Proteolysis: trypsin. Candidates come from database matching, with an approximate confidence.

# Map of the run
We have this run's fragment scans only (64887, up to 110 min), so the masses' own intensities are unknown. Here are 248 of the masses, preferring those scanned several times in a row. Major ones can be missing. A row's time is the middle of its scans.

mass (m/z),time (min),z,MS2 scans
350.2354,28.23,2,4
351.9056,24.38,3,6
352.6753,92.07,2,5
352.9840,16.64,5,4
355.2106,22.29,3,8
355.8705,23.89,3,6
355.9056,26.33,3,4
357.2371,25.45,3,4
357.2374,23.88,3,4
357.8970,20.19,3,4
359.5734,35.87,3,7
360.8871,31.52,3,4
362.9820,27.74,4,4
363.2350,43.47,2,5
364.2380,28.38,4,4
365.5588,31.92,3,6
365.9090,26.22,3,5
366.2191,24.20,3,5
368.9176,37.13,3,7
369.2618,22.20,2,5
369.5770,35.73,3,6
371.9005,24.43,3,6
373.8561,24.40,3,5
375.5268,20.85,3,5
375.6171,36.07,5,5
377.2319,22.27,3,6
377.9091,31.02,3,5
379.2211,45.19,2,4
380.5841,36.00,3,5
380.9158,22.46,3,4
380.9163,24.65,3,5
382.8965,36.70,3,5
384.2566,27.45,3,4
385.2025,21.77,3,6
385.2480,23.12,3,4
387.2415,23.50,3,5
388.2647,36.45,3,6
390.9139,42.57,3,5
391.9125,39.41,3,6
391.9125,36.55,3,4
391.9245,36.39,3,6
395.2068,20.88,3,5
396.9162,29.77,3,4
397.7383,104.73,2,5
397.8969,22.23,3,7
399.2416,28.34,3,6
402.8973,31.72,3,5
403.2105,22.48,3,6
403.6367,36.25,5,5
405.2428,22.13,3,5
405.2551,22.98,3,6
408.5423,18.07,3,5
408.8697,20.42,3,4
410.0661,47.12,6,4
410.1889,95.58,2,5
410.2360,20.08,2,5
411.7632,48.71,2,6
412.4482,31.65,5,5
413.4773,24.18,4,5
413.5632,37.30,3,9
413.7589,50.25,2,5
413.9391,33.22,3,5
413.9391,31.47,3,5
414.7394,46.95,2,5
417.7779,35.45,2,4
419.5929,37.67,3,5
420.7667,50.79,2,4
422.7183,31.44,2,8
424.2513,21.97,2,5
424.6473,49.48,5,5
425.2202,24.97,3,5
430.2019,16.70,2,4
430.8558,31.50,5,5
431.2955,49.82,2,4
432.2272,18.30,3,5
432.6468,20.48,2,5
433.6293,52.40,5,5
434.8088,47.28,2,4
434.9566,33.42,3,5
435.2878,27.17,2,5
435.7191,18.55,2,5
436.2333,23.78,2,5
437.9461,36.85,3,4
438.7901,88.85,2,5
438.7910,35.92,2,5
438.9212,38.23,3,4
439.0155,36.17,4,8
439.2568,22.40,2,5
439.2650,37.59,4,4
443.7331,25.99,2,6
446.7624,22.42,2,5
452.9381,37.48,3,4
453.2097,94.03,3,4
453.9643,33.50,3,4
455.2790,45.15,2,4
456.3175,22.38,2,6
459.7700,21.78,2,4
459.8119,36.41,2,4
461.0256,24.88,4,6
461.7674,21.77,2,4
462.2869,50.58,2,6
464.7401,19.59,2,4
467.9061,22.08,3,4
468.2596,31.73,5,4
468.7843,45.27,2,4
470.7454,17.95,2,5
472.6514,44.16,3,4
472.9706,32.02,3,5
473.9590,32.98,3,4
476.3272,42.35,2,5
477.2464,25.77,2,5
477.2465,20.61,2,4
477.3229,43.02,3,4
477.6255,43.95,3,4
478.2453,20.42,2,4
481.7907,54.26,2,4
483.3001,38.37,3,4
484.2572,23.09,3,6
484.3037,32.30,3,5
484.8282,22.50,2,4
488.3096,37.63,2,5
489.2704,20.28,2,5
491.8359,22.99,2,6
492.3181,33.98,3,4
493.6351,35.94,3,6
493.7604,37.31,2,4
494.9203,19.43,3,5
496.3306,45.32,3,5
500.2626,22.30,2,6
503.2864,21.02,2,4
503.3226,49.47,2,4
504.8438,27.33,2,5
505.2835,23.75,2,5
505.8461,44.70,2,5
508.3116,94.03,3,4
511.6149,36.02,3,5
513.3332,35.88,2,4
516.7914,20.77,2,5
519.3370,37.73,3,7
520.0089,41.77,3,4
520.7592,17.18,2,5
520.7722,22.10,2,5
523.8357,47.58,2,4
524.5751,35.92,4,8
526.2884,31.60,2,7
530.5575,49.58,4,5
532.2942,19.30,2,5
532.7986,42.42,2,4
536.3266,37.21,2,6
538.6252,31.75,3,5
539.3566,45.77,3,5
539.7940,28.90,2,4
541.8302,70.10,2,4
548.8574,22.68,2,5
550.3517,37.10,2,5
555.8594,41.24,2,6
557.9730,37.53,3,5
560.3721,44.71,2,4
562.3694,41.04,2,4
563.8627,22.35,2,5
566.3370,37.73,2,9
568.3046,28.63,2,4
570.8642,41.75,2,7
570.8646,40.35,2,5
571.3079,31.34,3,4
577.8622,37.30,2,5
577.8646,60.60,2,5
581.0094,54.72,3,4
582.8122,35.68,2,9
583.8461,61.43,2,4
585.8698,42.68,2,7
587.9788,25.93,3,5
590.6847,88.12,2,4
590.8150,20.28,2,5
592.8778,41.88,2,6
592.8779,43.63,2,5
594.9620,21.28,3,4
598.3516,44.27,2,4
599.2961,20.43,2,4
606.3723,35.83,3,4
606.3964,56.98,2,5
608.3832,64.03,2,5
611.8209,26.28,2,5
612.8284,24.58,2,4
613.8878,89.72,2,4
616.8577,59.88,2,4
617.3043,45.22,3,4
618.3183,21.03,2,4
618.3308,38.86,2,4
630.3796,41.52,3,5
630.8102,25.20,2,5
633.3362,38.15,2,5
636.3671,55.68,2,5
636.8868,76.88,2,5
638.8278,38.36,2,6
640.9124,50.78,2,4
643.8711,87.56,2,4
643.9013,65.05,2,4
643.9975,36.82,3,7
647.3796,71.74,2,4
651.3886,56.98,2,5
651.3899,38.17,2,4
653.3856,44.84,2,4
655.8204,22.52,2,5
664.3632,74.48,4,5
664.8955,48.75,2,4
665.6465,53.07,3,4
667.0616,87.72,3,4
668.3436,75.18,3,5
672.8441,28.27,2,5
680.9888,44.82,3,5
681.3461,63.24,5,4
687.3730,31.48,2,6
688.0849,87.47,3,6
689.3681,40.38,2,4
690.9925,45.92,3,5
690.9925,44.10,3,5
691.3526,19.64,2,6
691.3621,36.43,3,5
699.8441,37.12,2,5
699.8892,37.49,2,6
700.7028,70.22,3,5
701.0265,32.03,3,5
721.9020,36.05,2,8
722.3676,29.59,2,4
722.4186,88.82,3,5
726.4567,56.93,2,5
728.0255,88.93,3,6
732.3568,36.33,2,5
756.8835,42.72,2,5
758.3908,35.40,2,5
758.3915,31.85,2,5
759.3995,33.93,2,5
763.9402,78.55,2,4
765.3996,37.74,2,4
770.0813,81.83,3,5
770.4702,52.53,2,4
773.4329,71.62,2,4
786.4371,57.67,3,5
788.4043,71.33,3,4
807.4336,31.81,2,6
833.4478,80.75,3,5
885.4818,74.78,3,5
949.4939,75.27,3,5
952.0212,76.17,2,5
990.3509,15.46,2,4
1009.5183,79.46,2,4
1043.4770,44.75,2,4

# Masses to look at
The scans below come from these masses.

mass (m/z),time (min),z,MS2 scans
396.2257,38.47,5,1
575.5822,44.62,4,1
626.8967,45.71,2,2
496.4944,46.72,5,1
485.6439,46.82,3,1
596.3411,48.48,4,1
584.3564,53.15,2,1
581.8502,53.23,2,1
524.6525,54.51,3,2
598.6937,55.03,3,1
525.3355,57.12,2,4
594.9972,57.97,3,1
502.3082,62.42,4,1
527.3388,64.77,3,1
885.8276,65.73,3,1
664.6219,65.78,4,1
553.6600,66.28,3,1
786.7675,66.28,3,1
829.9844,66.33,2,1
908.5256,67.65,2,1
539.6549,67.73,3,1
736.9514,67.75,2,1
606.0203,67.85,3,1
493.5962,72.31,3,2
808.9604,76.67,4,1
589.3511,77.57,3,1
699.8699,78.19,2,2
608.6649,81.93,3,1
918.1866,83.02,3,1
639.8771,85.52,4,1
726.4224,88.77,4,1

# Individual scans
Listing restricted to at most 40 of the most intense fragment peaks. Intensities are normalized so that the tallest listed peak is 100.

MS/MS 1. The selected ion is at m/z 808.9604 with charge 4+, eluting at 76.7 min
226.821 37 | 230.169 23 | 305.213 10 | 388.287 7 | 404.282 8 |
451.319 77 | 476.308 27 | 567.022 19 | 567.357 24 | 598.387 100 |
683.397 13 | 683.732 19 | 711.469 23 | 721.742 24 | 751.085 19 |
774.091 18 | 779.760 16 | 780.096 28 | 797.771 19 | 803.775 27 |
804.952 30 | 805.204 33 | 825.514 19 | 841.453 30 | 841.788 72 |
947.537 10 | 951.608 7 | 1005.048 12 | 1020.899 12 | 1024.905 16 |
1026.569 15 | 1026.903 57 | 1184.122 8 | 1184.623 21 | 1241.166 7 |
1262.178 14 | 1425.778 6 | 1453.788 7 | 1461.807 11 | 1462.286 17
Proposed peptide: (tmtpro)-VK(tmtpro)DSLK(tmtpro)DSFDDSSANLFK(tmtpro) - 99%
Matched peaks:
451.319  y1
598.387  y2
711.469  y3
825.514  y4
404.282  b1
951.608  b3
476.308  b3(2+)
567.022  b7(3+)
683.397  b10(3+)
721.742  b11(3+)
779.760  b13(3+)
841.453  b15(3+)
567.357  b5-18(2+)
305.213  intact tag
683.732  b10(3+) isotope
780.096  b13(3+) isotope
841.788  b15(3+) isotope

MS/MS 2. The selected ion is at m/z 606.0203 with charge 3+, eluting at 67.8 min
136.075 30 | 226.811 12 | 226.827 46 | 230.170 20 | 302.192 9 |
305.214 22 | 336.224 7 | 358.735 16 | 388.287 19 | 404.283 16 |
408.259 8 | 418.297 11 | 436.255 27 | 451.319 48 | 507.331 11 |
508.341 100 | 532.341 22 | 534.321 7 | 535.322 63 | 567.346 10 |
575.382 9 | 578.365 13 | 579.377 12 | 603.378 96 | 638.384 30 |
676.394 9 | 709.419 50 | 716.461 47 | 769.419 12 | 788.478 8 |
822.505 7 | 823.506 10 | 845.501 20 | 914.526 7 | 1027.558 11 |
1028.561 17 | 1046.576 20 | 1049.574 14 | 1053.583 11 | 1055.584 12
Proposed peptide: (tmtpro)-LNAIESNYVGK(tmtpro) - 99%
Matched peaks:
451.319  y1
508.341  y2
418.297  b1
532.341  b2
603.378  b3
716.461  b4
845.501  b5
1046.576  b7
914.526  b6-18
1028.561  b7-18
575.382  a3
136.075  imm Y
305.214  intact tag

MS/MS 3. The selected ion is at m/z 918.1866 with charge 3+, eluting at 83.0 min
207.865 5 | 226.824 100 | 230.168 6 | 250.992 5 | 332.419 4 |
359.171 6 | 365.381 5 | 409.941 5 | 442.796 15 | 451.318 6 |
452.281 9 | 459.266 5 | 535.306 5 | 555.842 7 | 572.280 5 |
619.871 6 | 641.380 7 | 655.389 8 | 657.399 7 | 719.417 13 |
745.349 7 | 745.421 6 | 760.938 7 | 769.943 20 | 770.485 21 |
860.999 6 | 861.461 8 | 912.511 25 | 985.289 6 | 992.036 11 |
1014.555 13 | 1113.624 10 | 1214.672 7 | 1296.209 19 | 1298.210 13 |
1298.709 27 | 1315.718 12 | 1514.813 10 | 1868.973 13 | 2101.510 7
Proposed peptide: (tmtpro)-FK(tmtpro)PEQAQTTVEDIVVQVGR - 99%
Matched peaks:
459.266  y4
657.399  y6
770.485  y7
1014.555  y9
1113.624  y10
1214.672  y11
1315.718  y12
1514.813  y14
1868.973  y17
452.281  b1
442.796  b2(2+)
555.842  b4(2+)
619.871  b5(2+)
655.389  b6(2+)
719.417  b7(2+)
769.943  b8(2+)
992.036  b12(2+)
760.938  b8-18(2+)
860.999  b10-18(2+)
912.511  precursor-17(3+)

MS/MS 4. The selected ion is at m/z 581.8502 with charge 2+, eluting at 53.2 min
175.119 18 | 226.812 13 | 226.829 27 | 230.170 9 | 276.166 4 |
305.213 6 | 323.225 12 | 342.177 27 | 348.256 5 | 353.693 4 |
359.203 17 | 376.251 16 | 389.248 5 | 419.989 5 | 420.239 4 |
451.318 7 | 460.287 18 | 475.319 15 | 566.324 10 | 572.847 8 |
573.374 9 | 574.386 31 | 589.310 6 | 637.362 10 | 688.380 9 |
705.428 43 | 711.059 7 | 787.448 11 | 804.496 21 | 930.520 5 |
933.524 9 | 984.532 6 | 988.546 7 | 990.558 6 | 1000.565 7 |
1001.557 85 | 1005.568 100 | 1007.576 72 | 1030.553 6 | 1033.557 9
Proposed peptide: (tmtpro)-AVVMVPSR - 99%
Matched peaks:
175.119  y1
359.203  y3
589.310  y5
688.380  y6
787.448  y7
376.251  b1
475.319  b2
574.386  b3
705.428  b4
804.496  b5
342.177  y3-17
348.256  a1
572.847  precursor-18(2+)
305.213  intact tag

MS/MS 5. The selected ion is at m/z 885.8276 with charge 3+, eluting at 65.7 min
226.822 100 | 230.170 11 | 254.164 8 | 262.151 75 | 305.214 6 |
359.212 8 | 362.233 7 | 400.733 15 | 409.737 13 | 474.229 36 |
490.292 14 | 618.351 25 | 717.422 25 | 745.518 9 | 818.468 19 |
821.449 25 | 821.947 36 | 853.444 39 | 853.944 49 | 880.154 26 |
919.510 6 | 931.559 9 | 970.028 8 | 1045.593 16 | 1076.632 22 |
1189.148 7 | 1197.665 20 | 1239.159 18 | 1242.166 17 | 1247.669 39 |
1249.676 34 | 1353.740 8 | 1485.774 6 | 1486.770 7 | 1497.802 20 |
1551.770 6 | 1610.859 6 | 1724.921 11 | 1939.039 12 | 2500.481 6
Proposed peptide: (tmtpro)-GQQVTLNLGSNYGLK(tmtpro)PDSR - 99%
Matched peaks:
262.151  y2
474.229  y4
1076.632  y7
1353.740  y9
1497.802  y11
1610.859  y12
1724.921  y13
919.510  y14(2+)
1939.039  y15
970.028  y15(2+)
362.233  b1
490.292  b2
618.351  b3
717.422  b4
818.468  b5
931.559  b6
1045.593  b7
1197.665  b17(2+)
1189.148  b17-17(2+)
880.154  precursor-17(3+)
305.214  intact tag

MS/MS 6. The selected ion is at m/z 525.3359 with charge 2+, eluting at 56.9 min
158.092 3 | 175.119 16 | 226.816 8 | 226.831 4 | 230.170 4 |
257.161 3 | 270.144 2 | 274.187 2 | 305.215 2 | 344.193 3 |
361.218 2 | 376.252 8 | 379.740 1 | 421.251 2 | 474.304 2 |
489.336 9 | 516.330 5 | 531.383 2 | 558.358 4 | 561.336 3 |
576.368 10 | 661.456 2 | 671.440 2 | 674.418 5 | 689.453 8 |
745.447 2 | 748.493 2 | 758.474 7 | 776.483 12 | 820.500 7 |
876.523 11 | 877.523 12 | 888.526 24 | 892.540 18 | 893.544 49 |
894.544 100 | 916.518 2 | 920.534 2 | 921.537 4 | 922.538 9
Proposed peptide: (tmtpro)-AISLSVR - 99%
Matched peaks:
175.119  y1
274.187  y2
361.218  y3
474.304  y4
561.336  y5
674.418  y6
376.252  b1
489.336  b2
576.368  b3
689.453  b4
776.483  b5
158.092  y1-17
257.161  y2-17
344.193  y3-17
558.358  b3-18
671.440  b4-18
758.474  b5-18
661.456  a4
748.493  a5
516.330  precursor-18(2+)
305.215  intact tag

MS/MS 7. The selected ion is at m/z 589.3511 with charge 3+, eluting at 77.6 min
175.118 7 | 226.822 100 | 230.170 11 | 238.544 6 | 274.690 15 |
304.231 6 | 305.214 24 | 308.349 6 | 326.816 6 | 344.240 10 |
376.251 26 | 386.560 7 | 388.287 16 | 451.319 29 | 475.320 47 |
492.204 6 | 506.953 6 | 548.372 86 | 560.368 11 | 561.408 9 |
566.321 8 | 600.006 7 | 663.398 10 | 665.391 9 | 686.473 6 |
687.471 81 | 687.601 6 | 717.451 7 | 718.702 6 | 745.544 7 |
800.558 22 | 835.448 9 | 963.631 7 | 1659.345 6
Proposed peptide: (tmtpro)-AVIVIMGDDPK(tmtpro) - 99%
Matched peaks:
451.319  y1
548.372  y2
274.690  y2(2+)
663.398  y3
835.448  y5
376.251  b1
475.320  b2
687.471  b4
800.558  b5
305.214  intact tag

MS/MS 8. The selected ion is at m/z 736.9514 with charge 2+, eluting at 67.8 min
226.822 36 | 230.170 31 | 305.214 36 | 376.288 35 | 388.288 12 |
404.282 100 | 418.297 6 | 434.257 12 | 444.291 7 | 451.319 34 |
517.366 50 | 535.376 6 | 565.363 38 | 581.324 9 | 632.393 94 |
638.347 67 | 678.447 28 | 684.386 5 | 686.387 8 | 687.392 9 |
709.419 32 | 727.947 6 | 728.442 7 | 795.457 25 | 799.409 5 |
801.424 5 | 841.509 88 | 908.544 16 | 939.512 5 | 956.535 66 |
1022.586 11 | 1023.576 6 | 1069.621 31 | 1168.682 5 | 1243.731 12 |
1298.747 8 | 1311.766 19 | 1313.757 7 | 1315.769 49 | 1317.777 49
Proposed peptide: (tmtpro)-VIN(deam)YLNK(tmtpro) - 99%
Matched peaks:
451.319  y1
565.363  y2
678.447  y3
841.509  y4
956.535  y5
1069.621  y6
404.282  b1
517.366  b2
632.393  b3
795.457  b4
908.544  b5
1022.586  b6
939.512  y5-17
376.288  a1
727.947  precursor-18(2+)
728.442  precursor-17(2+)
305.214  intact tag

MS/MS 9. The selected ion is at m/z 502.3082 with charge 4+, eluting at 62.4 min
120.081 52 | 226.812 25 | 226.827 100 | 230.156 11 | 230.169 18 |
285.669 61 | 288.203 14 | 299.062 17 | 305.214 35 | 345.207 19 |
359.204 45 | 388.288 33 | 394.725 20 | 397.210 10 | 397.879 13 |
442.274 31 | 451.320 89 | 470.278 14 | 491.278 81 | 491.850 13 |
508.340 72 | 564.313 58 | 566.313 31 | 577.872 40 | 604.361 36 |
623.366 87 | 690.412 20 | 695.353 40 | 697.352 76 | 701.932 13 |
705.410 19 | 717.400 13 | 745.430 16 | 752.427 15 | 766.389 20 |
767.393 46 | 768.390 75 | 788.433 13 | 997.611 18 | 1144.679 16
Proposed peptide: (tmtpro)-GEITFGDK(tmtpro)VK(tmtpro) - 99%
Matched peaks:
451.320  y1
491.850  y3(2+)
577.872  y5(2+)
701.932  y7(2+)
491.278  b2
604.361  b3
705.410  b4
752.427  internal FGDK(tmtpro)
120.081  imm F
305.214  intact tag
Another precursor seems to contribute: (tmtpro)-MAGMAIDGK(tmtpro) (3+), giving y2 508.340, b3 564.313, y3 623.366, b4 695.353, b5 766.389

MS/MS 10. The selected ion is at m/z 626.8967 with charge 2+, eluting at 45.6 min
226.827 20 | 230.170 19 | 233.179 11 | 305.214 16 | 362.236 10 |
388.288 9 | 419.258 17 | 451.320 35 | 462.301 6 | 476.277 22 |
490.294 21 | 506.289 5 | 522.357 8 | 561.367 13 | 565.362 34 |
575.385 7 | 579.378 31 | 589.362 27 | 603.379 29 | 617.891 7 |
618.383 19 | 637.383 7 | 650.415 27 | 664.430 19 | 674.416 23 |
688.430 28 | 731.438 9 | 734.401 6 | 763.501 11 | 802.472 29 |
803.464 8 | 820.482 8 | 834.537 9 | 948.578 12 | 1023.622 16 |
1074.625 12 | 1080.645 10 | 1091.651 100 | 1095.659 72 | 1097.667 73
Proposed peptide: (tmtpro)-NALAGAK(tmtpro) - 99%
Matched peaks:
451.320  y1
522.357  y2
579.378  y3
650.415  y4
763.501  y5
834.537  y6
419.258  b1
490.294  b2
603.379  b3
674.416  b4
731.438  b5
802.472  b6
561.367  y3-18
462.301  a2
575.385  a3
617.891  precursor-18(2+)
618.383  precursor-17(2+)
305.214  intact tag

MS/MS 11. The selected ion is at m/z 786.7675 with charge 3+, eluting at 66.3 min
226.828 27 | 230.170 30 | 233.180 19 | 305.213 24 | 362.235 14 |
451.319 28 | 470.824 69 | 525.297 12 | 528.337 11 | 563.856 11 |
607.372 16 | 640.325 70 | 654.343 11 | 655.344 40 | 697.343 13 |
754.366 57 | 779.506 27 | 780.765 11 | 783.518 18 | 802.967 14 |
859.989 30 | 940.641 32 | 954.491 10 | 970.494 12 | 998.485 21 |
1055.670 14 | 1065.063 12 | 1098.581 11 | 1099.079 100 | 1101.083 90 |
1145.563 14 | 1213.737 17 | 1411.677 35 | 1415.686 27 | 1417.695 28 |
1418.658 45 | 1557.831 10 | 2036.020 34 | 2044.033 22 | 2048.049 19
Proposed peptide: (tmtpro)-GYDGGPFFSADGK(tmtpro)K(tmtpro) - 99%
Matched peaks:
451.319  y1
940.641  y3
470.824  y3(2+)
1055.670  y4
528.337  y4(2+)
563.856  y5(2+)
1213.737  y6
607.372  y6(2+)
802.967  y9(2+)
859.989  y11(2+)
362.235  b1
525.297  b2
640.325  b3
697.343  b4
754.366  b5
998.485  b7
1145.563  b8
1418.658  b11
954.491  b13(2+)
970.494  a7
780.765  precursor-18(3+)
305.213  intact tag

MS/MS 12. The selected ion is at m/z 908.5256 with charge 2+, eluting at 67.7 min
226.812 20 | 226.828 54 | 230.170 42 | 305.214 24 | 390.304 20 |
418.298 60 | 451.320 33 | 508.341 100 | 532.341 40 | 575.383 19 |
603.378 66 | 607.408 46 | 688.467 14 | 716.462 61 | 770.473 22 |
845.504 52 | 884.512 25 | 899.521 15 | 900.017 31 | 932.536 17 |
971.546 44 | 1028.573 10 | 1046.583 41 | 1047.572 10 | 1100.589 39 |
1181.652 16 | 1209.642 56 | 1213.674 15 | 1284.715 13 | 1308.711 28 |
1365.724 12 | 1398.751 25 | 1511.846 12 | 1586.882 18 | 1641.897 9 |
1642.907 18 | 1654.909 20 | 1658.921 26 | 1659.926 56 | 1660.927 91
Same neutral mass as scan 2, at another charge and at about the same time. Shared peaks include scan 2's b1, b2, b3, b4, b5, b7, y1 and y2.
Proposed peptide: (tmtpro)-LNAIESNYVGK(tmtpro) - 99%
Matched peaks:
451.320  y1
508.341  y2
607.408  y3
770.473  y4
884.512  y5
971.546  y6
1100.589  y7
1213.674  y8
1284.715  y9
1398.751  y10
418.298  b1
532.341  b2
603.378  b3
716.462  b4
845.504  b5
932.536  b6
1046.583  b7
1209.642  b8
1308.711  b9
1365.724  b10
1028.573  b7-18
390.304  a1
575.383  a3
688.467  a4
1181.652  a8
899.521  precursor-18(2+)
900.017  precursor-17(2+)
305.214  intact tag

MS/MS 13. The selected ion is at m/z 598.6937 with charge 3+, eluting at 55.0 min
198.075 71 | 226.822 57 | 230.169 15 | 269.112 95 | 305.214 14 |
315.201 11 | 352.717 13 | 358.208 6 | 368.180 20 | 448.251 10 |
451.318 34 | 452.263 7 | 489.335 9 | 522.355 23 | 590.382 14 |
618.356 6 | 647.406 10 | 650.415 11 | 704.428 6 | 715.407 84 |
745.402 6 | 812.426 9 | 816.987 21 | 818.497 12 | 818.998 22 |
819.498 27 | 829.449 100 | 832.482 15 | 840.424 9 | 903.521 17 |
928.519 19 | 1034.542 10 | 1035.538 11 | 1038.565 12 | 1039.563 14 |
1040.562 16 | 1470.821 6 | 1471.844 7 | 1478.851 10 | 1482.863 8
Proposed peptide: (tmtpro)-ALTGGQALQQAK(tmtpro) - 99%
Matched peaks:
451.318  y1
522.355  y2
650.415  y3
489.335  b2
590.382  b3
647.406  b4
704.428  b5
832.482  b6
903.521  b7
305.214  intact tag

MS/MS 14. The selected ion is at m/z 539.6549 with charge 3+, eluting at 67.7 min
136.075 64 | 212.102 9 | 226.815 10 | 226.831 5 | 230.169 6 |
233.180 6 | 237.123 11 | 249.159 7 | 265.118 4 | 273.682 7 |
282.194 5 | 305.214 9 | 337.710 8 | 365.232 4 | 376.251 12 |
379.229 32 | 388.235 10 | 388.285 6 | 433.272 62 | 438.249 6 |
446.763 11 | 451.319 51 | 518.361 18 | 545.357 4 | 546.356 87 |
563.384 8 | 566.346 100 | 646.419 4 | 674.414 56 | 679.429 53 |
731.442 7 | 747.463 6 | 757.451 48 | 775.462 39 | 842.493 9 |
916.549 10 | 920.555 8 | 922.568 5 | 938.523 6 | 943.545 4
Proposed peptide: (tmtpro)-AGLQTYLDK(tmtpro) - 99%
Matched peaks:
451.319  y1
566.346  y2
679.429  y3
842.493  y4
943.545  y5
376.251  b1
433.272  b2
546.356  b3
674.414  b4
775.462  b5
938.523  b6
757.451  b5-18
518.361  a3
646.419  a4
747.463  a5
237.123  internal TY-28
265.118  internal TY
136.075  imm Y
305.214  intact tag

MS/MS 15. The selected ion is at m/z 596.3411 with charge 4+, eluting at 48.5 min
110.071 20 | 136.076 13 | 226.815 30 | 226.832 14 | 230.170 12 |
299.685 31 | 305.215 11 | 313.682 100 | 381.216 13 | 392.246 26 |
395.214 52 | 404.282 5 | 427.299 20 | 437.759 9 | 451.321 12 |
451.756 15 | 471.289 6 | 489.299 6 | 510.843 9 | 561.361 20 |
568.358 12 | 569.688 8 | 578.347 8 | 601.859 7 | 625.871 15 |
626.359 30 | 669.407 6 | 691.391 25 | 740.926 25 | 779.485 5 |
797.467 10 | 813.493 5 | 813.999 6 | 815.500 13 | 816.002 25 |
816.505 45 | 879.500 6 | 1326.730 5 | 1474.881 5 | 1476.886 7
Proposed peptide: (tmtpro)-SPHYIVMN(deam)DK(tmtpro)K(tmtpro)H - 99%
Matched peaks:
510.843  y3(2+)
568.358  y4(2+)
625.871  y5(2+)
691.391  y6(2+)
740.926  y7(2+)
797.467  y8(2+)
392.246  b1
489.299  b2
626.359  b3
313.682  b3(2+)
395.214  b4(2+)
451.756  b5(2+)
471.289  b2-18
110.071  imm H
136.076  imm Y
305.215  intact tag

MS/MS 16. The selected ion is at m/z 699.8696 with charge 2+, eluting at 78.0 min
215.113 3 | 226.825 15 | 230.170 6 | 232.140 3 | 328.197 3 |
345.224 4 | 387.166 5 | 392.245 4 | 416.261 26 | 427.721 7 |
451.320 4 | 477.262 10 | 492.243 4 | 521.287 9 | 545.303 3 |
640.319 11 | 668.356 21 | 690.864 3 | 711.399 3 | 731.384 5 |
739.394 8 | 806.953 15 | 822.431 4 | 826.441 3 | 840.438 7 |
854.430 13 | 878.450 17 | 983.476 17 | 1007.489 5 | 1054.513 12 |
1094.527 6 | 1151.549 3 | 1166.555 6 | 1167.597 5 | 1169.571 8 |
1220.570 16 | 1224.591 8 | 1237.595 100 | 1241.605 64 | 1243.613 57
Proposed peptide: (tmtpro)-SEFWEALGR - 99%
Matched peaks:
232.140  y2
345.224  y3
416.261  y4
545.303  y5
731.384  y6
878.450  y7
1007.489  y8
392.245  b1
521.287  b2
668.356  b3
854.430  b4
983.476  b5
1054.513  b6
1167.597  b7
215.113  y2-17
328.197  y3-17
826.441  a4
690.864  precursor-18(2+)
387.166  internal WEA

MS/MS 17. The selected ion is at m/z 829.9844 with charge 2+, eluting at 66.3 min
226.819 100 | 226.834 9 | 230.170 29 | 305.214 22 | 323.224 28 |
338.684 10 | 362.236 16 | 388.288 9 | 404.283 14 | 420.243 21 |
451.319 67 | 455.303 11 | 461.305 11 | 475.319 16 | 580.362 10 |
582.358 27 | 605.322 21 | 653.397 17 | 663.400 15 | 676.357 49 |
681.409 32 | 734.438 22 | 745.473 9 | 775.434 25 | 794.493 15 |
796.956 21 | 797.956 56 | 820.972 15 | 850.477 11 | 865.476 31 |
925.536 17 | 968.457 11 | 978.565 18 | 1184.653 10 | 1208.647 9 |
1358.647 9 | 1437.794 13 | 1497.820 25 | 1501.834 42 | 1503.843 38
Proposed peptide: (tmtpro)-GLSTAMITEK(tmtpro) - 99%
Matched peaks:
451.319  y1
580.362  y2
681.409  y3
794.493  y4
925.536  y5
1184.653  y8
362.236  b1
475.319  b2
663.400  b4
734.438  b5
865.476  b6
978.565  b7
1208.647  b9
820.972  precursor-18(2+)
305.214  intact tag

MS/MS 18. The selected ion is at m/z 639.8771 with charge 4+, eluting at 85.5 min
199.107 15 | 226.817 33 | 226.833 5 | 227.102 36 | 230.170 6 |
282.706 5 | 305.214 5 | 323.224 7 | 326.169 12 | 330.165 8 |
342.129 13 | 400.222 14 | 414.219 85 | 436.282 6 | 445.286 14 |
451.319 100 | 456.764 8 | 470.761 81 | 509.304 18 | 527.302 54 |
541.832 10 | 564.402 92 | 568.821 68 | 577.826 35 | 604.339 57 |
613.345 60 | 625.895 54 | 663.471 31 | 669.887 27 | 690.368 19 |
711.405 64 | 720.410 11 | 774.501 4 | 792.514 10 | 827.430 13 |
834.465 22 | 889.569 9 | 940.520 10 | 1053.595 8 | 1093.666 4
Proposed peptide: (tmtpro)-VNGDHLITALTIDPEVLK(tmtpro) - 99%
Matched peaks:
451.319  y1
564.402  y2
282.706  y2(2+)
663.471  y3
792.514  y4
889.569  y5
445.286  y5(2+)
690.368  b4
827.430  b5
414.219  b5(2+)
940.520  b6
470.761  b6(2+)
1053.595  b7
527.302  b7(2+)
577.826  b8(2+)
613.345  b9(2+)
669.887  b10(2+)
720.410  b11(2+)
834.465  b13(2+)
774.501  y4-18
436.282  y5-18(2+)
568.821  b8-18(2+)
604.339  b9-18(2+)
711.405  b11-18(2+)
199.107  internal PE-28
227.102  internal PE
326.169  internal IDP
330.165  internal TID
342.129  internal DPE
305.214  intact tag

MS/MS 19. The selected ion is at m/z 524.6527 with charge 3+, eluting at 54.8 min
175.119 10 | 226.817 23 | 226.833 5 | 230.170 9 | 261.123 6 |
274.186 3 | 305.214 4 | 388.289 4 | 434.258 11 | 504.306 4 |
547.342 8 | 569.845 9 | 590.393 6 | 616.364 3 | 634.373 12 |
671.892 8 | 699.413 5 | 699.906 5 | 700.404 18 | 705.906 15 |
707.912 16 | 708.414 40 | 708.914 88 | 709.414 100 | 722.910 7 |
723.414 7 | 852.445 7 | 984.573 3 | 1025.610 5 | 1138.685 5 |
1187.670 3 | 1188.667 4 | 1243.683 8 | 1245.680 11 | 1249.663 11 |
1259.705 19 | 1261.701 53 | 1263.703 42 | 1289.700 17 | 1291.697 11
Proposed peptide: (tmtpro)-EISMSIK(tmtpro)R - 90%
Matched peaks:
175.119  y1
1025.610  y6
1138.685  y7
569.845  y7(2+)
434.258  b1
547.342  b2
634.373  b3
852.445  b5
699.413  b7(2+)
590.393  y2-17
504.306  y6-18(2+)
616.364  b3-18
305.214  intact tag

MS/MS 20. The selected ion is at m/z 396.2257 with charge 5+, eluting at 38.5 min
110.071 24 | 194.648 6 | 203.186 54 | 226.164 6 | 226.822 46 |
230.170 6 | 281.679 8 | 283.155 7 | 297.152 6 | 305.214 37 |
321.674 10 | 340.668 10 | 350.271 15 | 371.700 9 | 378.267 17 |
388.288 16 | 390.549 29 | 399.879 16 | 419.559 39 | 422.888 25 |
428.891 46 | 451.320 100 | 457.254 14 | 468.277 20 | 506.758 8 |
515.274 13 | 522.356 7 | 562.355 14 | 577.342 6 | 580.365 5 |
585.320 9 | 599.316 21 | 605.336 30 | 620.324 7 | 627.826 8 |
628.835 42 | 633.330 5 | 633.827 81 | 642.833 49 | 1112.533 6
Proposed peptide: (tmtpro)-YHHMRPASLEK(tmtpro) - 99%
Matched peaks:
451.320  y1
226.164  y1(2+)
580.365  y2
468.277  b1
605.336  b2
371.700  b3(2+)
515.274  b5(2+)
599.316  b7(2+)
399.879  b7(3+)
642.833  b8(2+)
428.891  b8(3+)
562.355  y2-18
281.679  y2-18(2+)
506.758  b5-17(2+)
633.827  b8-18(2+)
577.342  a2
110.071  imm H
305.214  intact tag

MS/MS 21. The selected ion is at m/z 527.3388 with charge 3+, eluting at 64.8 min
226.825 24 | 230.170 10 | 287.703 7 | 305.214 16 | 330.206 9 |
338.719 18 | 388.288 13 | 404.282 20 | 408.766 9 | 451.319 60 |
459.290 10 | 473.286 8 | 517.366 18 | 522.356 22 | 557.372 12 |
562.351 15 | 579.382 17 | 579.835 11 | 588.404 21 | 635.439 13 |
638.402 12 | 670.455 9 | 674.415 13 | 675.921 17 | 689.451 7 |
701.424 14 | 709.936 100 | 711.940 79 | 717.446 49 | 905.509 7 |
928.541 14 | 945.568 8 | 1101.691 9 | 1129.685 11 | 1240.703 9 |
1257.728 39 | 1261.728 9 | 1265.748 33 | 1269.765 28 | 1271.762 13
Proposed peptide: (tmtpro)-LRIEELAK(tmtpro) - 99%
Matched peaks:
451.319  y1
522.356  y2
635.439  y3
287.703  b2(2+)
408.766  b4(2+)
945.568  b5
473.286  b5(2+)
1129.685  b7
557.372  b2-17
670.455  b3-17
928.541  b5-17
1101.691  a7
305.214  intact tag

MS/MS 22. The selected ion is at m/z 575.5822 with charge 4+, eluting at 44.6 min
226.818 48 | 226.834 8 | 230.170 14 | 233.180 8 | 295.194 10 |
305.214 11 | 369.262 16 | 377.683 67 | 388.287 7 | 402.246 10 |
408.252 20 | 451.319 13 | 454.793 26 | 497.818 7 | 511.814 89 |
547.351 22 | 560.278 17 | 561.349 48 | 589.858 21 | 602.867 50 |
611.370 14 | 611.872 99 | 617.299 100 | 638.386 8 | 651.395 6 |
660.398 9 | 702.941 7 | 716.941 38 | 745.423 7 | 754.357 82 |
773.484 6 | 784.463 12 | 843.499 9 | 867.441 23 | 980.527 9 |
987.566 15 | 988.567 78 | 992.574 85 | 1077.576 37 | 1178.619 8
Proposed peptide: (tmtpro)-K(tmtpro)GNNVTPLIHGGAQER - 99%
Matched peaks:
560.278  y5
617.299  y6
754.357  y7
377.683  y7(2+)
867.441  y8
980.527  y9
1077.576  y10
1178.619  y11
369.262  b1(2+)
454.793  b3(2+)
511.814  b4(2+)
561.349  b5(2+)
611.872  b6(2+)
660.398  b7(2+)
716.941  b8(2+)
773.484  b9(2+)
602.867  b6-18(2+)
651.395  b7-18(2+)
305.214  intact tag

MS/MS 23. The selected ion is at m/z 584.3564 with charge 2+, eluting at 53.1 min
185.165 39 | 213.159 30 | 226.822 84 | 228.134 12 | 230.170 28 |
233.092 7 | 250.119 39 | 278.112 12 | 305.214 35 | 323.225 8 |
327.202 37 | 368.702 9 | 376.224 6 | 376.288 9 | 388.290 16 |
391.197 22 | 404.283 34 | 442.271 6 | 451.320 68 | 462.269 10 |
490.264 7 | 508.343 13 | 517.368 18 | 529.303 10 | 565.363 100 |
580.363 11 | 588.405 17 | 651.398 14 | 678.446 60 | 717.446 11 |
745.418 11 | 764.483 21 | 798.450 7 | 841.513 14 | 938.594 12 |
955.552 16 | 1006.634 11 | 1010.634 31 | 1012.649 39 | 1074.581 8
Relative to scan 8, this peptide measures about 305.19 Da lighter. Shared peaks include that scan's y1, y2, y3 and y4. Shifted by that mass: that scan's b3 to 327.202, b4 to 490.264.
Proposed peptide: VINYLNK(tmtpro) - 98%
Matched peaks:
451.320  y1
565.363  y2
678.446  y3
841.513  y4
955.552  y5
213.159  b2
327.202  b3
490.264  b4
185.165  a2
462.269  a4
391.197  internal INY
305.214  intact tag

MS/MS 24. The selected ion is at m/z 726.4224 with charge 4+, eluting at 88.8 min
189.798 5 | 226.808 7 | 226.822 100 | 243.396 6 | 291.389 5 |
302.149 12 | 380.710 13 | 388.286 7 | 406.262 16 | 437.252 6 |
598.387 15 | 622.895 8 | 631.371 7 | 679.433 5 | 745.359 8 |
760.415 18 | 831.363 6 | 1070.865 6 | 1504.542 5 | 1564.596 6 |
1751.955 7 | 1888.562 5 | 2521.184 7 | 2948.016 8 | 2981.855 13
Proposed peptide: (tmtpro)-TPQELQSSLQELDK(tmtpro)VFK(tmtpro) - 90%
Matched peaks:
598.387  y2
622.895  y5(2+)
679.433  y6(2+)
406.262  b1
631.371  b3
760.415  b4

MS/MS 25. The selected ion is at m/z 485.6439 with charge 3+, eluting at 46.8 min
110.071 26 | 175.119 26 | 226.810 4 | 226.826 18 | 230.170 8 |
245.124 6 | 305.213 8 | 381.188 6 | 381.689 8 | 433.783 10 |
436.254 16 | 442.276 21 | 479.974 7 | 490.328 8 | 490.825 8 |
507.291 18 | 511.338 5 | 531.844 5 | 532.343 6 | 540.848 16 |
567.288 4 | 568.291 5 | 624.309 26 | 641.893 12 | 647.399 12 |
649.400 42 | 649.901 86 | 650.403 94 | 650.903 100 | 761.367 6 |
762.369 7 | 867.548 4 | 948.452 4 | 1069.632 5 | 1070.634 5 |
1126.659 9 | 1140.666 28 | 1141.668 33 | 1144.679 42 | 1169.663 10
Proposed peptide: (tmtpro)-EK(tmtpro)LTISR - 90%
Matched peaks:
175.119  y1
511.338  y6(2+)
433.783  b2(2+)
490.328  b3(2+)
540.848  b4(2+)
245.124  y2-17
531.844  b4-18(2+)
305.213  intact tag
490.825  b3(2+) isotope
532.343  b4-18(2+) isotope

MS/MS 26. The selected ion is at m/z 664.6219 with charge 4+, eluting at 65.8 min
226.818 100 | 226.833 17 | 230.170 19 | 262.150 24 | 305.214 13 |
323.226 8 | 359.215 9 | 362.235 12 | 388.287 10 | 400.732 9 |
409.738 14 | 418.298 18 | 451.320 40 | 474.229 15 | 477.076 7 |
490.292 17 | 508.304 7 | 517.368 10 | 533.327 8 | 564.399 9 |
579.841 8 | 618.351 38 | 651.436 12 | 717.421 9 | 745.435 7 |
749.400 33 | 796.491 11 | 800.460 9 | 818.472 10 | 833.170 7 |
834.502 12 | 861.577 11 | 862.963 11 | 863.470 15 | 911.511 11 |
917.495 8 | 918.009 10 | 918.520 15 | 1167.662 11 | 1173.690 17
The same neutral mass as scan 5, at another charge and at about the same time. The peaks in common include scan 5's b1, b2, b3, b4, b5, y2 and y4.
Proposed peptide: (tmtpro)-GQQVTLNLGSNYGLK(tmtpro)PDSR - 99%
Matched peaks:
262.150  y2
474.229  y4
749.400  y11(2+)
862.963  y13(2+)
362.235  b1
490.292  b2
618.351  b3
717.421  b4
818.472  b5
800.460  b5-18
305.214  intact tag
863.470  y13(2+) isotope

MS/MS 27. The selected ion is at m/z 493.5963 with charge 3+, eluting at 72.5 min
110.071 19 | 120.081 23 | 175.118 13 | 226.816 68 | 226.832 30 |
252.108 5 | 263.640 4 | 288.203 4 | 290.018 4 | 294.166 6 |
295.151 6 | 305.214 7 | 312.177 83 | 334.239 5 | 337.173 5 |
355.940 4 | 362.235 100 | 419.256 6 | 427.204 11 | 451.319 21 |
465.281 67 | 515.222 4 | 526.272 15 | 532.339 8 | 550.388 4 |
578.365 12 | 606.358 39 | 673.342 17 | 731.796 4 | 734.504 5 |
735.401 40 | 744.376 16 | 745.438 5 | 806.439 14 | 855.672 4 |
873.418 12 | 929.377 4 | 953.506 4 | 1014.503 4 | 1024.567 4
Proposed peptide: (tmtpro)-GMLEAFVDHR - 99%
Matched peaks:
175.118  y1
312.177  y2
427.204  y3
526.272  y4
263.640  y4(2+)
673.342  y5
337.173  y5(2+)
744.376  y6
873.418  y7
362.235  b1
606.358  b3
735.401  b4
806.439  b5
953.506  b6
294.166  y2-18
295.151  y2-17
334.239  a1
465.281  a2
578.365  a3
110.071  imm H
120.081  imm F
305.214  intact tag

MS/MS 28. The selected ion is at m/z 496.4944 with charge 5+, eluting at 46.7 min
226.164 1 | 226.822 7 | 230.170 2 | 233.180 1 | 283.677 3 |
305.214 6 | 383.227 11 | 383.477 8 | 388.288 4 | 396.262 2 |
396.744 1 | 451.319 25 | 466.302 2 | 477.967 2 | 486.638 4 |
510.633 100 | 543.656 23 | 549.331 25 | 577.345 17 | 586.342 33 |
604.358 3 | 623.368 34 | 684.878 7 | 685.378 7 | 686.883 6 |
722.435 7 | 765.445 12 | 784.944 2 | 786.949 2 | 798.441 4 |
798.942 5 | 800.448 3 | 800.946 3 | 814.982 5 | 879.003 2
Proposed peptide: (tmtpro)-K(tmtpro)GHVRPMDVQVGDK(tmtpro) - 99%
Matched peaks:
451.319  y1
226.164  y1(2+)
283.677  y2(2+)
623.368  y3
722.435  y4
466.302  b3(2+)
396.262  b5(3+)
765.445  b8(2+)
510.633  b8(3+)
814.982  b9(2+)
543.656  b9(3+)
879.003  b10(2+)
586.342  b10(3+)
305.214  intact tag

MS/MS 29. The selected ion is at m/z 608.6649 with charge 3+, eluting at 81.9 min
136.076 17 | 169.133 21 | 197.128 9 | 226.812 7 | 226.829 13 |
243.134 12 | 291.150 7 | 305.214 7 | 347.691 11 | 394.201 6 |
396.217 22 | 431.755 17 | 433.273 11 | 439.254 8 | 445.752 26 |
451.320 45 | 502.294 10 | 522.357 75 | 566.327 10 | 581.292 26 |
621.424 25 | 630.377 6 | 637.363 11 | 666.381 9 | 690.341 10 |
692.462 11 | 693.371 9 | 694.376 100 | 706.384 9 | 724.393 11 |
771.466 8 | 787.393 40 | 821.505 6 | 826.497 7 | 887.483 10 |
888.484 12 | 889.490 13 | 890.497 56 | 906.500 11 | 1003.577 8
Proposed peptide: (tmtpro)-NFASLSLPGLSEER - 90%
Matched peaks:
690.341  y6
787.393  y7
394.201  y7(2+)
566.327  b2
637.363  b3
724.393  b4
706.384  b4-18
906.500  b6-18
305.214  intact tag
Another precursor seems to contribute: (tmtpro)-EM(ox)LPVLEAVAK(tmtpro) (3+), giving y1 451.320, y2 522.357, b2 581.292, y3 621.424, y4 692.462, b3 694.376, y5 821.505, b5 890.497, b6 1003.577

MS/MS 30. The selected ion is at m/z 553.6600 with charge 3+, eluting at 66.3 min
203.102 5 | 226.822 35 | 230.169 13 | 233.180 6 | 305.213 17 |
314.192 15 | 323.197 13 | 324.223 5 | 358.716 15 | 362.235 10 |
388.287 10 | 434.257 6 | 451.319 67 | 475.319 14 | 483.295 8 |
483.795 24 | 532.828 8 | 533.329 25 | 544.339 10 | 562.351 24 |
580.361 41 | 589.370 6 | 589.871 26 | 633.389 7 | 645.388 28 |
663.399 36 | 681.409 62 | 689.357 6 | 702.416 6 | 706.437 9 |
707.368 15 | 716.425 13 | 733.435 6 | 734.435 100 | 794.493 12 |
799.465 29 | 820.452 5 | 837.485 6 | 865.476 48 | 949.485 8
Same neutral mass as scan 17, in a different charge state and at about the same time. Recurring here: scan 17's b2, b4, b5, b6, y1, y2, y3 and y4.
Proposed peptide: (tmtpro)-GLSTAMITEK(tmtpro) - 99%
Matched peaks:
451.319  y1
580.361  y2
681.409  y3
794.493  y4
362.235  b1
475.319  b2
562.351  b3
663.399  b4
734.435  b5
865.476  b6
544.339  b3-18
645.388  b4-18
716.425  b5-18
706.437  a5
837.485  a6
305.213  intact tag

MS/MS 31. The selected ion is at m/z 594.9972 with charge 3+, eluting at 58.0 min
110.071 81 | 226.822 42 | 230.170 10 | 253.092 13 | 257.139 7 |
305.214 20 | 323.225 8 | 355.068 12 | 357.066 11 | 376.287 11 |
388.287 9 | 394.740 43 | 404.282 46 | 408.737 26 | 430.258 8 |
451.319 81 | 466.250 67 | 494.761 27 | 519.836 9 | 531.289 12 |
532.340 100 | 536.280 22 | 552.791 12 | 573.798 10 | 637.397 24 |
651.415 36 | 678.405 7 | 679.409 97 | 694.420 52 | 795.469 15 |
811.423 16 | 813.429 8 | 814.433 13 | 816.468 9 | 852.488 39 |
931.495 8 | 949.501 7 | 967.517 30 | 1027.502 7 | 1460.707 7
Proposed peptide: (tmtpro)-VQFHDGTGWK(tmtpro) - 99%
Matched peaks:
451.319  y1
637.397  y2
694.420  y3
795.469  y4
852.488  y5
967.517  y6
552.791  y7(2+)
404.282  b1
532.340  b2
679.409  b3
816.468  b4
408.737  b4(2+)
931.495  b5
466.250  b5(2+)
494.761  b6(2+)
573.798  b8(2+)
949.501  y6-18
536.280  b7-18(2+)
376.287  a1
651.415  a3
253.092  internal HD
110.071  imm H
305.214  intact tag

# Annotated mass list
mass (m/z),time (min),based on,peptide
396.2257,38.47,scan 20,(tmtpro)-YHHMRPASLEK(tmtpro)
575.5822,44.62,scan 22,(tmtpro)-K(tmtpro)GNNVTPLIHGGAQER
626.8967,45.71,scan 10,(tmtpro)-NALAGAK(tmtpro)
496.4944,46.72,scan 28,(tmtpro)-K(tmtpro)GHVRPMDVQVGDK(tmtpro)
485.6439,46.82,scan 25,(tmtpro)-EK(tmtpro)LTISR
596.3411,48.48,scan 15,(tmtpro)-SPHYIVMN(deam)DK(tmtpro)K(tmtpro)H
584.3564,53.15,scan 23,VINYLNK(tmtpro)
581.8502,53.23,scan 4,(tmtpro)-AVVMVPSR
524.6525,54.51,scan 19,(tmtpro)-EISMSIK(tmtpro)R
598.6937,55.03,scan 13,(tmtpro)-ALTGGQALQQAK(tmtpro)
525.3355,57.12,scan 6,(tmtpro)-AISLSVR
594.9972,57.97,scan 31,(tmtpro)-VQFHDGTGWK(tmtpro)
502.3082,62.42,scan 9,(tmtpro)-GEITFGDK(tmtpro)VK(tmtpro)
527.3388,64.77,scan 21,(tmtpro)-LRIEELAK(tmtpro)
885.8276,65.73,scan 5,(tmtpro)-GQQVTLNLGSNYGLK(tmtpro)PDSR
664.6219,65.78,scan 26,(tmtpro)-GQQVTLNLGSNYGLK(tmtpro)PDSR
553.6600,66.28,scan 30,(tmtpro)-GLSTAMITEK(tmtpro)
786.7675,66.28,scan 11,(tmtpro)-GYDGGPFFSADGK(tmtpro)K(tmtpro)
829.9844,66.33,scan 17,(tmtpro)-GLSTAMITEK(tmtpro)
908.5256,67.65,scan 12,(tmtpro)-LNAIESNYVGK(tmtpro)
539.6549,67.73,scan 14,(tmtpro)-AGLQTYLDK(tmtpro)
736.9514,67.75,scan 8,(tmtpro)-VIN(deam)YLNK(tmtpro)
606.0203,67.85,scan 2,(tmtpro)-LNAIESNYVGK(tmtpro)
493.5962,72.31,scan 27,(tmtpro)-GMLEAFVDHR
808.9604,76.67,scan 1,(tmtpro)-VK(tmtpro)DSLK(tmtpro)DSFDDSSANLFK(tmtpro)
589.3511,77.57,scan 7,(tmtpro)-AVIVIMGDDPK(tmtpro)
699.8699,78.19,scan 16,(tmtpro)-SEFWEALGR
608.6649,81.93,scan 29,(tmtpro)-NFASLSLPGLSEER
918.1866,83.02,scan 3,(tmtpro)-FK(tmtpro)PEQAQTTVEDIVVQVGR
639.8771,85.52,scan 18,(tmtpro)-VNGDHLITALTIDPEVLK(tmtpro)
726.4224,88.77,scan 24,(tmtpro)-TPQELQSSLQELDK(tmtpro)VFK(tmtpro)